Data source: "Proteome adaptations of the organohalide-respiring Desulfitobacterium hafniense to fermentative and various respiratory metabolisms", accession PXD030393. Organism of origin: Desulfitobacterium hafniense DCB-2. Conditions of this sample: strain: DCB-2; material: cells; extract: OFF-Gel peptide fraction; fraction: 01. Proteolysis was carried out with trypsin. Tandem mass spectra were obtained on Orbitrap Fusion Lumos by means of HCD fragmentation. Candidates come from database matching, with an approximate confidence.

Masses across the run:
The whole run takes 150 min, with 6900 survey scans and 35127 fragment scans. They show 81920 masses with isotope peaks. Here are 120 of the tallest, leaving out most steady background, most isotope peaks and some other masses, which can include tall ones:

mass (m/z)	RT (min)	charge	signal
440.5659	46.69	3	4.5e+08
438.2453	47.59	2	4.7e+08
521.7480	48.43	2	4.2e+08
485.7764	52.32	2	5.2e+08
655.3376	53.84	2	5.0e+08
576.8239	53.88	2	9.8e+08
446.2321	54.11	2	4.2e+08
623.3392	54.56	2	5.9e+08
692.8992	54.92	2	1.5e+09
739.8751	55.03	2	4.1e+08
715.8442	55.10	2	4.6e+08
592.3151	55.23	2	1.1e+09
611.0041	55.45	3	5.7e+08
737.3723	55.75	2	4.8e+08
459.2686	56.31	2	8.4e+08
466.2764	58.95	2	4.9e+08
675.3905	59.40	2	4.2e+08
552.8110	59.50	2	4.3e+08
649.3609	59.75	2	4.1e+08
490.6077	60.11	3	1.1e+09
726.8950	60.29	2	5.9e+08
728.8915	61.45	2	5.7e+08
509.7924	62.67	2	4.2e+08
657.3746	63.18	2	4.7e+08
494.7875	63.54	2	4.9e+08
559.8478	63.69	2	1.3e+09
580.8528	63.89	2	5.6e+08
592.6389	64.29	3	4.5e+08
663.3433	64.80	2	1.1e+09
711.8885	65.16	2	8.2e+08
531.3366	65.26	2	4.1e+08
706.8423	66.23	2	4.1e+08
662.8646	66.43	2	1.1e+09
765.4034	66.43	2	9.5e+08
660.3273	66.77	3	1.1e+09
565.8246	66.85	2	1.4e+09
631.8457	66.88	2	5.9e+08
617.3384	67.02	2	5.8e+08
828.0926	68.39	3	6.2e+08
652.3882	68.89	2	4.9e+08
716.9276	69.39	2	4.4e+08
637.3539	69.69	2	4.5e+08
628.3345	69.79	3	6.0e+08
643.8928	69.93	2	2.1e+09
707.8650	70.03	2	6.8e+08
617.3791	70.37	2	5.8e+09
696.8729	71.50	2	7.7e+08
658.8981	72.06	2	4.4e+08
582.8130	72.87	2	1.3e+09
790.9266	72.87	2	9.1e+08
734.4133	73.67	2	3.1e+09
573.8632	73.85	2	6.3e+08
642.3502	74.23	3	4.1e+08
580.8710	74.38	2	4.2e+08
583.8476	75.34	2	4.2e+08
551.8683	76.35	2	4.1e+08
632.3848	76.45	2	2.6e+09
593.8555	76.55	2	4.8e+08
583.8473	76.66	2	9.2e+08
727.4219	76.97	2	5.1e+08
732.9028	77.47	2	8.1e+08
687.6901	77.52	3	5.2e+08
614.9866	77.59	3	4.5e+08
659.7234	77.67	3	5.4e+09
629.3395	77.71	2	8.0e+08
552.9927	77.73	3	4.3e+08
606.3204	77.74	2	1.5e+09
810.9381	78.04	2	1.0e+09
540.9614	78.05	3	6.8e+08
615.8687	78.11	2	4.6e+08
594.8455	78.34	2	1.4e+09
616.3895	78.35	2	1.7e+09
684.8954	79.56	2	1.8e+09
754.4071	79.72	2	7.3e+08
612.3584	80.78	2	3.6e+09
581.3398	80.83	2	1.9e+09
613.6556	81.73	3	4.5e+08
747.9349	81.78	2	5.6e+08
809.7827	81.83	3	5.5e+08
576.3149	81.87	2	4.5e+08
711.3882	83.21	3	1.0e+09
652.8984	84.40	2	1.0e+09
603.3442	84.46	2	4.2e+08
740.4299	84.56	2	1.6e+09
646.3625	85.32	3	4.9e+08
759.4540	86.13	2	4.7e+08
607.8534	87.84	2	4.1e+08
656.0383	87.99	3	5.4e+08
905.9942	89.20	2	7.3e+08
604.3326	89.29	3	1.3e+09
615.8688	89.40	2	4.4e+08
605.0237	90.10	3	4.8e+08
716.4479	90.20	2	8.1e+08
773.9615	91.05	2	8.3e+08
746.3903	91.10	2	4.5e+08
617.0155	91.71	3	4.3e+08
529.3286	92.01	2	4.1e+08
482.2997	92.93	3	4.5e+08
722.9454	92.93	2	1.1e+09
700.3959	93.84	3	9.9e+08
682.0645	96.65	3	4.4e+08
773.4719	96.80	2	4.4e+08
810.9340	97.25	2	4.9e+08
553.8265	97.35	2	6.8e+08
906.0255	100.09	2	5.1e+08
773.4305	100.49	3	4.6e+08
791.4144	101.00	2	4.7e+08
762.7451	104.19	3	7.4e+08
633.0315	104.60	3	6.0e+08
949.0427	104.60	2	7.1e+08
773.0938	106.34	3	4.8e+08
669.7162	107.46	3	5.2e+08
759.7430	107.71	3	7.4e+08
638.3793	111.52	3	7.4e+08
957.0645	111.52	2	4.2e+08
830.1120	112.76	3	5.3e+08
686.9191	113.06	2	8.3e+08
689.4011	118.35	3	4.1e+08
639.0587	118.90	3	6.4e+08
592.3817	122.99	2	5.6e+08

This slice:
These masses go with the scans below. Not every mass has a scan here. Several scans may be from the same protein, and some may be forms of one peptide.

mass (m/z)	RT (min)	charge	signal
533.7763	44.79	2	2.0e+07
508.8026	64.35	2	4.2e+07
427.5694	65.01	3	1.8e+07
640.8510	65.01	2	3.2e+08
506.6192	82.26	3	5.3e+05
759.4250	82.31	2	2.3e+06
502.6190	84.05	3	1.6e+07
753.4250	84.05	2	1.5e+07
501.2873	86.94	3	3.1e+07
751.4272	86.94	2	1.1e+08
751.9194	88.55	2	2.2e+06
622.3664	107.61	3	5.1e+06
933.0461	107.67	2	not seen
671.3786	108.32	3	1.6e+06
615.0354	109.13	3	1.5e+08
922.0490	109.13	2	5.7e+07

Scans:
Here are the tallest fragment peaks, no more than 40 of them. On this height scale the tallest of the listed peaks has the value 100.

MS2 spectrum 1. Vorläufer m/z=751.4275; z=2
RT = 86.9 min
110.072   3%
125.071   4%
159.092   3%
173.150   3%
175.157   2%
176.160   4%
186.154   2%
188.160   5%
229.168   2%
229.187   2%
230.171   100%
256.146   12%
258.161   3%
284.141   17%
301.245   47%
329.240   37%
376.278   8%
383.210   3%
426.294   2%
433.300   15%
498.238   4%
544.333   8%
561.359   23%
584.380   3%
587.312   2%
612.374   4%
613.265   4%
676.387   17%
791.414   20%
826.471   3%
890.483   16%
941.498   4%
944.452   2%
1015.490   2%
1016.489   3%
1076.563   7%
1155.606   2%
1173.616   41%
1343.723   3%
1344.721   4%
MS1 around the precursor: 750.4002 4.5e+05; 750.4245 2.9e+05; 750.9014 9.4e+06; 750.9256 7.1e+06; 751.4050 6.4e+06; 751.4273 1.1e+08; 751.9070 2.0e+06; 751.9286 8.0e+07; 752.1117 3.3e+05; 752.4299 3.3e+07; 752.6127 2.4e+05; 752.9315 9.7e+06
Leading candidate: (tmt)-VPWVDDQGK(tmt)
Estimated probability: 99%
Protein: Glutamate dehydrogenase (Dhaf_4852, B8G0B1)
Labelled peaks: 230.171 = tag ion, 301.245 = a1, 1173.616 = y8, 329.240 = b1, 561.359 = y3, 791.414 = y5, 676.387 = y4, 284.141 = internal PW, 890.483 = y6, 433.300 = y2, 256.146 = internal PW-CO, 376.278 = y1, 544.333 = y3-NH3, 1076.563 = y7, 612.374 = b3, 498.238 = internal PWVD, 613.265 = internal PWVDD, 941.498 = b6, 159.092 = immonium W, 383.210 = internal PWV, 826.471 = b5, 584.380 = a3, 1155.606 = y8-H2O, 587.312 = y8++, 426.294 = b2

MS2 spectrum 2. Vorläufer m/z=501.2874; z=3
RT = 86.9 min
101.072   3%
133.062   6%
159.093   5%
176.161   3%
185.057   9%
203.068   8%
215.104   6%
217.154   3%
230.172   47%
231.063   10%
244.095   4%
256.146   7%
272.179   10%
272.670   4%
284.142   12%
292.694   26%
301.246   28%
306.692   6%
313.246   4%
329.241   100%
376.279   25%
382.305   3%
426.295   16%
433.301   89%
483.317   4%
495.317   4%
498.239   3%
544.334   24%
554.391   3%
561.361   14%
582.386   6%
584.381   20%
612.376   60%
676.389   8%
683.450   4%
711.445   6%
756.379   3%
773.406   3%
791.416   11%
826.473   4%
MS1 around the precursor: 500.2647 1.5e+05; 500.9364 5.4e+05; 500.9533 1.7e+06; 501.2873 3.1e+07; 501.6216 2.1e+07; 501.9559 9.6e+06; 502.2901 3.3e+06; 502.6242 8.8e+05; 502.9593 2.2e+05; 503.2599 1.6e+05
Same neutral mass as scan 1, in a different charge state and at about the same time. Recurring here: scan 1's b2, b3, b5, y1, y2, y3, y4 and y5.
Leading candidate: (tmt)-VPWVDDQGK(tmt)
Estimated probability: 99%
Protein: Glutamate dehydrogenase (Dhaf_4852, B8G0B1)
Labelled peaks: 329.241 = b1, 433.301 = y2, 612.376 = b3, 230.172 = tag ion, 301.246 = a1, 376.279 = y1, 544.334 = y3-NH3, 584.381 = a3, 426.295 = b2, 561.361 = y3, 284.142 = internal PW, 791.416 = y5, 231.063 = internal DD, 676.389 = y4, 203.068 = internal DD-CO, 256.146 = internal PW-CO, 711.445 = b4, 215.104 = internal VD, 159.093 = immonium W, 272.670 = y3-NH3++, 826.473 = b5, 244.095 = internal DQ, 683.450 = a4, 217.154 = y2++, 773.406 = y5-H2O, 498.239 = internal PWVD, 101.072 = immonium Q

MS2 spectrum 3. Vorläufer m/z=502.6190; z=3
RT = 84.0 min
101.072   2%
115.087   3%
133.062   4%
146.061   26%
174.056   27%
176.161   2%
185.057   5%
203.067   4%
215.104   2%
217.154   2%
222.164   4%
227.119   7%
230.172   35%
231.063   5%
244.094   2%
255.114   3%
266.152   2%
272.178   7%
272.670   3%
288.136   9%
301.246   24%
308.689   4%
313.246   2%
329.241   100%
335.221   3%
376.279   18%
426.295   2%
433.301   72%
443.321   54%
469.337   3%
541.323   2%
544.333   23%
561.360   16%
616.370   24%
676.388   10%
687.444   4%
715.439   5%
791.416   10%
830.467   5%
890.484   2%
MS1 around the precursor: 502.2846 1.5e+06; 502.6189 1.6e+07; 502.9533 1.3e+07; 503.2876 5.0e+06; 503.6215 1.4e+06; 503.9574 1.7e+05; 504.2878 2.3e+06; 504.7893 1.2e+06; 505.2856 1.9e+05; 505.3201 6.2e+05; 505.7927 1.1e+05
Relative to scan 1, this peptide measures about 3.99 Da heavier. Shared peaks include that scan's b1, b2, y1, y2, y3, y4, y5 and y6. Shifted by that mass: scan 1's b3 to 616.370, b5 to 830.467.
Leading candidate: (tmt)-VPW(kyn)VDDQGK(tmt)
Estimated probability: 90%
Protein: Glutamate dehydrogenase (Dhaf_4852, B8G0B1)
Labelled peaks: 329.241 = b1, 433.301 = y2, 230.172 = tag ion, 301.246 = a1, 616.370 = b3, 544.333 = y3-NH3, 376.279 = y1, 561.360 = y3, 676.388 = y4, 791.416 = y5, 288.136 = internal PW(kyn), 715.439 = b4, 830.467 = b5, 231.063 = internal DD, 687.444 = a4, 203.067 = internal DD-CO, 272.670 = y3-NH3++, 244.094 = internal DQ, 217.154 = y2++, 426.295 = b2, 101.072 = immonium Q, 890.484 = y6, 215.104 = internal VD

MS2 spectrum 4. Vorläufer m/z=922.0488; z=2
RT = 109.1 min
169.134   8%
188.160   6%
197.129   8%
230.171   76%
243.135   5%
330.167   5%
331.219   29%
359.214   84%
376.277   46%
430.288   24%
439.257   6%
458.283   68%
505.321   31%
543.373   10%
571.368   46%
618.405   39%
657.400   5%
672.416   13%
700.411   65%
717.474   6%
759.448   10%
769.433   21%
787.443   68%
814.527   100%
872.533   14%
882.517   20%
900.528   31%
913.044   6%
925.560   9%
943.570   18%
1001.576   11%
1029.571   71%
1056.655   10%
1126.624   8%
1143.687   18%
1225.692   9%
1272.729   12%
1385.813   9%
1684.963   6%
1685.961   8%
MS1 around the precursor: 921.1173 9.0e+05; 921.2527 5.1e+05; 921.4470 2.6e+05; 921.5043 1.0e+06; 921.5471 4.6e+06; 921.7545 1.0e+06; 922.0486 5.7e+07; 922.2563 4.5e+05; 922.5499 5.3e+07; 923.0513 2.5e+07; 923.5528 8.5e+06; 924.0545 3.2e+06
Leading candidate: (tmt)-EVLESLEPVLEK(tmt)
Estimated probability: 99%
Protein: Glutamate dehydrogenase (Dhaf_4852, B8G0B1)
Labelled peaks: 814.527 = y5, 359.214 = b1, 230.171 = tag ion, 1029.571 = b7, 458.283 = b2, 787.443 = b5, 700.411 = b4, 571.368 = b3, 376.277 = y1, 618.405 = y3, 900.528 = b6, 505.321 = y2, 331.219 = a1, 430.288 = a2, 769.433 = b5-H2O, 882.517 = b6-H2O, 1143.687 = y8, 943.570 = y6, 872.533 = a6, 672.416 = a4, 1272.729 = y9, 1001.576 = a7, 759.448 = a5, 543.373 = a3, 1056.655 = y7, 1385.813 = y10, 925.560 = y6-H2O, 1225.692 = b9, 1126.624 = b8, 197.129 = internal PV, 169.134 = internal PV-CO, 717.474 = y4, 439.257 = internal LEPV, 913.044 = p-H2O++, 243.135 = internal LE, 330.167 = internal LES

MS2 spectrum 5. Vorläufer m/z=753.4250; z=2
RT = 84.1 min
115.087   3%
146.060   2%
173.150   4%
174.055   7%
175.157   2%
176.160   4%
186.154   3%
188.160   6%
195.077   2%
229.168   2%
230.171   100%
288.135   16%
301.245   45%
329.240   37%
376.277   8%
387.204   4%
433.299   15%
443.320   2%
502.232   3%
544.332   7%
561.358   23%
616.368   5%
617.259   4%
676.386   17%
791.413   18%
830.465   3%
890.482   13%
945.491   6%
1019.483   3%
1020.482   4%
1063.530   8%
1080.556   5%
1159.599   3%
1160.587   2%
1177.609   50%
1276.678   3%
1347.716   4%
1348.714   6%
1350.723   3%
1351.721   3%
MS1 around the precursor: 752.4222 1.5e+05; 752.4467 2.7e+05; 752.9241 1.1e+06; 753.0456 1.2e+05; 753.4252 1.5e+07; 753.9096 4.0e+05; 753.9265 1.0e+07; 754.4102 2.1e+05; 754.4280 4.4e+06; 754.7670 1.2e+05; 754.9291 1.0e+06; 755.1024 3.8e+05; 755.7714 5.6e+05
Same neutral mass as scan 3, in a different charge state and at about the same time. The peaks in common include scan 3's b3, b5, y1, y2, y3, y4, y5 and y6.
Leading candidate: (tmt)-VPW(kyn)VDDQGK(tmt)
Estimated probability: 90%
Protein: Glutamate dehydrogenase (Dhaf_4852, B8G0B1)
Labelled peaks: 230.171 = tag ion, 1177.609 = y8, 301.245 = a1, 329.240 = b1, 561.358 = y3, 791.413 = y5, 676.386 = y4, 288.135 = internal PW(kyn), 433.299 = y2, 890.482 = y6, 1063.530 = y7-NH3, 376.277 = y1, 544.332 = y3-NH3, 945.491 = b6, 1080.556 = y7, 616.368 = b3, 387.204 = y5-H2O++, 617.259 = internal PW(kyn)VDD, 830.465 = b5, 502.232 = internal PW(kyn)VD, 1159.599 = y8-H2O, 1160.587 = y8-NH3

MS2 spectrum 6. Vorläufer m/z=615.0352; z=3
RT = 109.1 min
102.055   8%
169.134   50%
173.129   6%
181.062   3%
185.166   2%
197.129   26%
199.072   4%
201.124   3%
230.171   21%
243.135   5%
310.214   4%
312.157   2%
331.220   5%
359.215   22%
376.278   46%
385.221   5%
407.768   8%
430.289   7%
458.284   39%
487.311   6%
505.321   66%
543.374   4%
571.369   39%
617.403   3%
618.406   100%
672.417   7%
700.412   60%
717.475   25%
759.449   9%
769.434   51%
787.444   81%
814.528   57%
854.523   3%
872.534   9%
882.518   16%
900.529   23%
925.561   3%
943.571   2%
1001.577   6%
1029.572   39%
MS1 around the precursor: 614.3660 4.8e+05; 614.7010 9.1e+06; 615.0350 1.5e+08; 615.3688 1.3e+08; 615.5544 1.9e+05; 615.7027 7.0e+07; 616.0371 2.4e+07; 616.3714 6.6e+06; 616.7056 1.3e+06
The same neutral mass as scan 4, in a different charge state and at about the same time. Shared peaks include scan 4's b6, b7, y1, y2, y3, y4, y5 and y6.
Leading candidate: (tmt)-EVLESLEPVLEK(tmt)
Estimated probability: 99%
Protein: Glutamate dehydrogenase (Dhaf_4852, B8G0B1)
Labelled peaks: 618.406 = y3, 787.444 = b5, 505.321 = y2, 700.412 = b4, 814.528 = y5, 769.434 = b5-H2O, 169.134 = internal PV-CO, 376.278 = y1, 571.369 = b3, 458.284 = b2, 1029.572 = b7, 197.129 = internal PV, 717.475 = y4, 900.529 = b6, 359.215 = b1, 230.171 = tag ion, 882.518 = b6-H2O, 872.534 = a6, 759.449 = a5, 407.768 = y5++, 102.055 = immonium E, 430.289 = a2, 672.417 = a4, 487.311 = y2-H2O, 173.129 = internal SL-CO, 1001.577 = a7, 243.135 = internal LE, 331.220 = a1, 310.214 = internal PVL, 543.374 = a3, 925.561 = y6-H2O, 201.124 = internal SL, 943.571 = y6

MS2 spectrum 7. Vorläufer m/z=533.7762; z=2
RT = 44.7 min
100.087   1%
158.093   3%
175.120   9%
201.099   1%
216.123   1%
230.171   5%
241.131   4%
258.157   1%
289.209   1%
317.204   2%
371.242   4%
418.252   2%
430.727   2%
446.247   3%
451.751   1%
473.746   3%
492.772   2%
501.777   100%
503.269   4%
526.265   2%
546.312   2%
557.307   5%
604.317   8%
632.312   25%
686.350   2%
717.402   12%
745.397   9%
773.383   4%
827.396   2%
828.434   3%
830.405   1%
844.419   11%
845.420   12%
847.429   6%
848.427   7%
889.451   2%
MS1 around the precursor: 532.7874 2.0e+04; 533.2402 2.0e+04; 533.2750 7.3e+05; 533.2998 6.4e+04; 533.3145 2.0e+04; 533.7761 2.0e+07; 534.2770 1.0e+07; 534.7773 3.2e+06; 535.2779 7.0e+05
Leading candidate: (tmt)-SEGEIM(ox)R
Estimated probability: 99%
Protein: Glutamate dehydrogenase (Dhaf_4852, B8G0B1)
Labelled peaks: 501.777 = p-CH4SO++, 632.312 = b4, 717.402 = a5, 175.120 = y1, 745.397 = b5, 604.317 = a4, 230.171 = tag ion, 557.307 = y5-CH4SO, 371.242 = y3-CH4SO, 503.269 = b3, 446.247 = b2, 828.434 = b6-CH4SO, 158.093 = y1-NH3, 317.204 = b1, 686.350 = y6-CH4SO, 418.252 = a2, 289.209 = a1, 258.157 = y2-CH4SO

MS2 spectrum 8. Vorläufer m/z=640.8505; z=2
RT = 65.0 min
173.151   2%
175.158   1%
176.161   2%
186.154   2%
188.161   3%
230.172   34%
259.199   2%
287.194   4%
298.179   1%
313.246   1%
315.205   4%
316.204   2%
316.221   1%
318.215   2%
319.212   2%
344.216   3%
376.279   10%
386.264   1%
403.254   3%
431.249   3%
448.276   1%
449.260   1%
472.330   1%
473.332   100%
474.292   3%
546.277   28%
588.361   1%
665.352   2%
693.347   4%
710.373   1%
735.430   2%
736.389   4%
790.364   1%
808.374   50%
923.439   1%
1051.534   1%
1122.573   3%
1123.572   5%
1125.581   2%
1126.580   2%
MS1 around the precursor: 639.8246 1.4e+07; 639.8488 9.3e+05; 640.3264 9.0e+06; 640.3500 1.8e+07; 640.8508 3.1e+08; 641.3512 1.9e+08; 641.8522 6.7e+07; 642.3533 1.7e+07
Leading candidate: (tmt)-GGSDFDPK(tmt)
Estimated probability: 99%
Protein: Glutamate dehydrogenase (Dhaf_4852, B8G0B1)
Labelled peaks: 473.332 = y2, 808.374 = b6, 230.172 = tag ion, 546.277 = b4, 376.279 = y1, 287.194 = b1, 693.347 = b5, 344.216 = b2, 431.249 = b3, 403.254 = a3, 259.199 = a1, 735.430 = y4, 665.352 = a5, 790.364 = b6-H2O, 588.361 = y3, 316.221 = a2

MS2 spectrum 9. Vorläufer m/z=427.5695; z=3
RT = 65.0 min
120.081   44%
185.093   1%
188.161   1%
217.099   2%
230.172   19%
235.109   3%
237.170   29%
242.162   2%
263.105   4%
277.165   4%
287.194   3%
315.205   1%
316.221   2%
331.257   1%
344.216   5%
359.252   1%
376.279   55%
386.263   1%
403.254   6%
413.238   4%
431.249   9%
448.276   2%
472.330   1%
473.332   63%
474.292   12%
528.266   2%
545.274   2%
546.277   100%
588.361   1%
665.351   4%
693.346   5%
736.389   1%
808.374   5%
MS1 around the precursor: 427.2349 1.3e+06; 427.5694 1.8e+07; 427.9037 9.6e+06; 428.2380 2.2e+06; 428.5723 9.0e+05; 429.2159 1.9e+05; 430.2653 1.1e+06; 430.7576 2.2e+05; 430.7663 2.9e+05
The same neutral mass as scan 8, at another charge and at about the same time. Shared peaks include scan 8's b2, b3, b4, b5, b6, y1, y2 and y3.
Leading candidate: (tmt)-GGSDFDPK(tmt)
Estimated probability: 99%
Protein: Glutamate dehydrogenase (Dhaf_4852, B8G0B1)
Labelled peaks: 546.277 = b4, 473.332 = y2, 376.279 = y1, 120.081 = immonium F, 237.170 = y2++, 230.172 = tag ion, 431.249 = b3, 403.254 = a3, 808.374 = b6, 344.216 = b2, 693.346 = b5, 665.351 = a5, 413.238 = b3-H2O, 263.105 = internal DF, 235.109 = internal DF-CO, 287.194 = b1, 528.266 = b4-H2O, 316.221 = a2, 588.361 = y3, 359.252 = y1-NH3

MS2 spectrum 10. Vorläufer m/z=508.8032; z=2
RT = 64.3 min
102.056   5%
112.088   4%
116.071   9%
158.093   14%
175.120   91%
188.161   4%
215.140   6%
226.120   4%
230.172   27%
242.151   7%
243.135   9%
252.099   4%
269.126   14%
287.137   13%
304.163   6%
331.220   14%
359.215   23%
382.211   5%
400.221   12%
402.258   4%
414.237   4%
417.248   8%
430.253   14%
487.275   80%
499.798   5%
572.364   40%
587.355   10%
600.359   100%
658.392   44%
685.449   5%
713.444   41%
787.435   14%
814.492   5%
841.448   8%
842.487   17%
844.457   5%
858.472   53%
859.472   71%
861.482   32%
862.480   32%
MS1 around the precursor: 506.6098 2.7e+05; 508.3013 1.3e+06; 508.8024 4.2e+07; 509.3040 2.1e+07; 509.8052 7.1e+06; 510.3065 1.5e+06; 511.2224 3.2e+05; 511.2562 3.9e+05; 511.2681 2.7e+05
Leading candidate: (tmt)-EAGILER
Estimated probability: 99%
Protein: Glutamate dehydrogenase (Dhaf_4852, B8G0B1)
Labelled peaks: 600.359 = b4, 175.120 = y1, 487.275 = b3, 658.392 = y6, 713.444 = b5, 572.364 = a4, 230.172 = tag ion, 359.215 = b1, 842.487 = b6, 331.220 = a1, 430.253 = b2, 158.093 = y1-NH3, 287.137 = y2-NH3, 400.221 = y3-NH3, 587.355 = y5, 243.135 = internal LE, 417.248 = y3, 242.151 = internal AGI, 304.163 = y2, 215.140 = internal LE-CO, 814.492 = a6, 685.449 = a5, 102.056 = immonium E, 499.798 = p-H2O++, 402.258 = a2, 112.088 = immonium R-NH3

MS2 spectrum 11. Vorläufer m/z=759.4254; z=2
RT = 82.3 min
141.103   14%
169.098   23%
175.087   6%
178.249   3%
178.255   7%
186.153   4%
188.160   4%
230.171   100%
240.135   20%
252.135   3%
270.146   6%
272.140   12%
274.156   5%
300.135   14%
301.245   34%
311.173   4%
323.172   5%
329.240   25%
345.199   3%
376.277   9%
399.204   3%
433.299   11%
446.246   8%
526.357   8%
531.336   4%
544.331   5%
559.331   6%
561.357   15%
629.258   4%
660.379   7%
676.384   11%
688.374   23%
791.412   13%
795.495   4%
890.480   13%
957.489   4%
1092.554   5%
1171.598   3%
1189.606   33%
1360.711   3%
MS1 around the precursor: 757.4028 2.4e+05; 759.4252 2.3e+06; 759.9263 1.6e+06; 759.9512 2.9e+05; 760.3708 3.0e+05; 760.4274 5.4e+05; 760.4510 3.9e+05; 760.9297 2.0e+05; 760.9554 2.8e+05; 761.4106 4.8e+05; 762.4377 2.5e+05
Against scan 1, the neutral mass is about 16.00 Da heavier. Recurring here: scan 1's b1, y1, y2, y3, y4, y5 and y6. Shifted by that mass: that scan's b6 to 957.489, y7 to 1092.554, y8 to 1189.606.
Leading candidate: (tmt)-VPW(ox)VDDQGK(tmt)
Estimated probability: 85%
Protein: Glutamate dehydrogenase (Dhaf_4852, B8G0B1)
Labelled peaks: 230.171 = tag ion, 301.245 = a1, 1189.606 = y8, 329.240 = b1, 561.357 = y3, 791.412 = y5, 890.480 = y6, 676.384 = y4, 433.299 = y2, 376.277 = y1, 544.331 = y3-NH3, 1092.554 = y7, 957.489 = b6, 629.258 = internal PW(ox)VDD, 399.204 = internal PW(ox)V, 1171.598 = y8-H2O

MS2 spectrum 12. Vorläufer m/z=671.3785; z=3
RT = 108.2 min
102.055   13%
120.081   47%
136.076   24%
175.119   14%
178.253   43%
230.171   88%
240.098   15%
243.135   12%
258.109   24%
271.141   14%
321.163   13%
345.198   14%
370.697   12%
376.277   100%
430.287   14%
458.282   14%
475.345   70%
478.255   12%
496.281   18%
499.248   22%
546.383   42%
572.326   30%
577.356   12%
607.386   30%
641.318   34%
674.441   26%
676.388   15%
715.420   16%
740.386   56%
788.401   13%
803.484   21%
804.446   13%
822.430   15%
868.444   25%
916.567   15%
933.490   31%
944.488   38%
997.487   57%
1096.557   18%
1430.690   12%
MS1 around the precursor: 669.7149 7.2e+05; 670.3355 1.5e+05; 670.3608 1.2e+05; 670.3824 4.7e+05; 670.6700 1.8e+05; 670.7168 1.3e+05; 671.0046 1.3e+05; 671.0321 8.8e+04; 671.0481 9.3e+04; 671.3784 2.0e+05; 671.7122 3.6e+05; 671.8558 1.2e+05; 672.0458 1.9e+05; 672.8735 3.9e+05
Leading candidate: (tmt)-M(ox)TYVQEVLEQAVK(tmt)
Estimated probability: 99%
Protein: Glutamate dehydrogenase (Dhaf_4852, B8G0B1)
Labelled peaks: 376.277 = y1, 230.171 = tag ion, 475.345 = y2, 997.487 = b6, 740.386 = b4, 546.383 = y3, 641.318 = b3, 933.490 = b6-CH4SO, 674.441 = y4, 868.444 = b5, 258.109 = internal QE, 136.076 = immonium Y, 803.484 = y5, 1096.557 = b7, 676.388 = b4-CH4SO, 240.098 = internal QE-H2O, 916.567 = y6, 102.055 = immonium E, 804.446 = b5-CH4SO, 478.255 = b2, 243.135 = internal LE

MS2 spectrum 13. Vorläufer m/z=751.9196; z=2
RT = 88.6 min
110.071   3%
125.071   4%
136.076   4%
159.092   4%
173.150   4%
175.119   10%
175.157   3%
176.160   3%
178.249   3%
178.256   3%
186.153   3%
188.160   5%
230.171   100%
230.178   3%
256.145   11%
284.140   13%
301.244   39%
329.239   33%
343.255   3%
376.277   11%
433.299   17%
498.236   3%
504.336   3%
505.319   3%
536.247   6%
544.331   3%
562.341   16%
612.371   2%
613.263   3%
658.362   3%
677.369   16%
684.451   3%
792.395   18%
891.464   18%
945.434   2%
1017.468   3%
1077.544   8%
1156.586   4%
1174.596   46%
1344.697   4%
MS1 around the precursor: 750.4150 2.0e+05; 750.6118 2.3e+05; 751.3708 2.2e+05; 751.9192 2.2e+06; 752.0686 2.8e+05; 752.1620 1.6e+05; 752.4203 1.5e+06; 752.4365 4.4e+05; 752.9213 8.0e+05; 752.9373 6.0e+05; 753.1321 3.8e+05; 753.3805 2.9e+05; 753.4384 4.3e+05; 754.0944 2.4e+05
Against scan 1, the neutral mass is about 0.98 Da heavier. Shared peaks include scan 1's b1, b3, y1 and y2. Moved by the same mass: that scan's y3 to 562.341, y4 to 677.369, y5 to 792.395, y6 to 891.464, y7 to 1077.544.
Leading candidate: (tmt)-VPWVDDQ(deam)GK(tmt)
Estimated probability: 99%
Protein: Glutamate dehydrogenase (Dhaf_4852, B8G0B1)
Labelled peaks: 230.171 = tag ion, 1174.596 = y8, 301.244 = a1, 329.239 = b1, 792.395 = y5, 891.464 = y6, 433.299 = y2, 562.341 = y3, 677.369 = y4, 284.140 = internal PW, 376.277 = y1, 256.145 = internal PW-CO, 1077.544 = y7, 1156.586 = y8-H2O, 159.092 = immonium W, 613.263 = internal PWVDD, 544.331 = y3-H2O, 498.236 = internal PWVD, 612.371 = b3

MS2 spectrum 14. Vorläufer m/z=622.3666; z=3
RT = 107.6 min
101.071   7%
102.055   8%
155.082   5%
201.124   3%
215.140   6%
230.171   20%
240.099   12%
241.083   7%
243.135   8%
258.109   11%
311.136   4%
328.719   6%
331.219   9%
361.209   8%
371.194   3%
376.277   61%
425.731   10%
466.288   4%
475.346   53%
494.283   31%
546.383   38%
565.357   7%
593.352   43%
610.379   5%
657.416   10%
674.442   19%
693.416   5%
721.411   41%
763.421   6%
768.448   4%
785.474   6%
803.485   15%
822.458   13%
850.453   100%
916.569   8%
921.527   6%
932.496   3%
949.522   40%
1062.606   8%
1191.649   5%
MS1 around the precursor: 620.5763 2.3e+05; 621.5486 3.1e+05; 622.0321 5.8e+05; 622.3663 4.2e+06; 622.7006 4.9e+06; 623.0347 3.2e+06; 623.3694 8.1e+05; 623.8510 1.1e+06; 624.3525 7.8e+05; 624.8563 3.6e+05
Relative to scan 12, this peptide measures about 147.04 Da lighter. The peaks in common include that scan's y1, y2, y3, y4, y5 and y6. Moved by the same mass: scan 12's b2 to 331.219 (b1 here), b3 to 494.283 (b2 here), b4 to 593.352 (b3 here), b5 to 721.411 (b4 here), b6 to 850.453 (b5 here).
Leading candidate: (tmt)-TYVQEVLEQAVK(tmt)
Estimated probability: 99%
Protein: Glutamate dehydrogenase (Dhaf_4852, B8G0B1)
Labelled peaks: 850.453 = b5, 376.277 = y1, 475.346 = y2, 593.352 = b3, 721.411 = b4, 949.522 = b6, 546.383 = y3, 494.283 = b2, 230.171 = tag ion, 674.442 = y4, 803.485 = y5, 822.458 = a5, 240.099 = internal QE-H2O, 258.109 = internal QE, 657.416 = y4-NH3, 331.219 = b1, 916.569 = y6, 102.055 = immonium E, 1062.606 = b7, 243.135 = internal LE, 101.071 = immonium Q, 565.357 = a3, 215.140 = internal LE-CO, 921.527 = a6, 785.474 = y5-H2O, 1191.649 = b8, 693.416 = a4, 466.288 = a2, 371.194 = internal LEQ, 932.496 = b6-NH3

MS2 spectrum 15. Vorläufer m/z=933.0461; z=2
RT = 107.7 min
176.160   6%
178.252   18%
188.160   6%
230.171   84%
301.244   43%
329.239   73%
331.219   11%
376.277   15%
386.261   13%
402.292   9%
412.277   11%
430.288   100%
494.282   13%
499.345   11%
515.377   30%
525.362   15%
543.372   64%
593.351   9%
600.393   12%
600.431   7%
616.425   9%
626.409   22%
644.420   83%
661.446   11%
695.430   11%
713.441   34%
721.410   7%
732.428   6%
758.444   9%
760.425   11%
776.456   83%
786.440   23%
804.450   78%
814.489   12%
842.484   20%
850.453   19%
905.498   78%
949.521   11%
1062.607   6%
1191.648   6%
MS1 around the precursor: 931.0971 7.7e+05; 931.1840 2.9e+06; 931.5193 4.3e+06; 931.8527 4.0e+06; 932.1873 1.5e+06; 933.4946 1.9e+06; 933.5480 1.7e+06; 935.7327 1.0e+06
The same neutral mass as scan 14, in a different charge state and at about the same time. The peaks in common include scan 14's b2, b3, b4, b5, b6, b7, b8 and y1.
Leading candidate: (tmt)-TYVQEVLEQAVK(tmt)
Estimated probability: 90%
Protein: Glutamate dehydrogenase (Dhaf_4852, B8G0B1)
Labelled peaks: 230.171 = tag ion, 850.453 = b5, 376.277 = y1, 494.282 = b2, 331.219 = b1, 949.521 = b6, 593.351 = b3, 721.410 = b4, 1191.648 = b8, 1062.607 = b7

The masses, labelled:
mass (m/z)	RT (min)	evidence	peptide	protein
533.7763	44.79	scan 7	(tmt)-SEGEIM(ox)R	Glutamate dehydrogenase (B8G0B1)
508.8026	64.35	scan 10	(tmt)-EAGILER	Glutamate dehydrogenase (B8G0B1)
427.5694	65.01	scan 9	(tmt)-GGSDFDPK(tmt)	Glutamate dehydrogenase (B8G0B1)
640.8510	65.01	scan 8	(tmt)-GGSDFDPK(tmt)	Glutamate dehydrogenase (B8G0B1)
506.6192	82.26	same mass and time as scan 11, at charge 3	(tmt)-VPW(ox)VDDQGK(tmt)	Glutamate dehydrogenase (B8G0B1)
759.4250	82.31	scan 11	(tmt)-VPW(ox)VDDQGK(tmt)	Glutamate dehydrogenase (B8G0B1)
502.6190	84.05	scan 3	(tmt)-VPW(kyn)VDDQGK(tmt)	Glutamate dehydrogenase (B8G0B1)
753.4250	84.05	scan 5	(tmt)-VPW(kyn)VDDQGK(tmt)	Glutamate dehydrogenase (B8G0B1)
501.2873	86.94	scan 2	(tmt)-VPWVDDQGK(tmt)	Glutamate dehydrogenase (B8G0B1)
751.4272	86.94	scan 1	(tmt)-VPWVDDQGK(tmt)	Glutamate dehydrogenase (B8G0B1)
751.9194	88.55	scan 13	(tmt)-VPWVDDQ(deam)GK(tmt)	Glutamate dehydrogenase (B8G0B1)
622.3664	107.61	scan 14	(tmt)-TYVQEVLEQAVK(tmt)	Glutamate dehydrogenase (B8G0B1)
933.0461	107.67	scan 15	(tmt)-TYVQEVLEQAVK(tmt)	Glutamate dehydrogenase (B8G0B1)
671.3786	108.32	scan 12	(tmt)-M(ox)TYVQEVLEQAVK(tmt)	Glutamate dehydrogenase (B8G0B1)
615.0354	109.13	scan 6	(tmt)-EVLESLEPVLEK(tmt)	Glutamate dehydrogenase (B8G0B1)
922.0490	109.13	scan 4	(tmt)-EVLESLEPVLEK(tmt)	Glutamate dehydrogenase (B8G0B1)

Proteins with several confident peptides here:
- Scans 1, 2, 3, 4, 5, 6, 7, 8, 9, 10, 11, 12, 13, 14 and 15: 7 peptides of Glutamate dehydrogenase (Dhaf_4852, B8G0B1). These scans cover residues 1-13, 27-38, 44-50, 62-70, 126-133 and 136-142 of its 444 residues.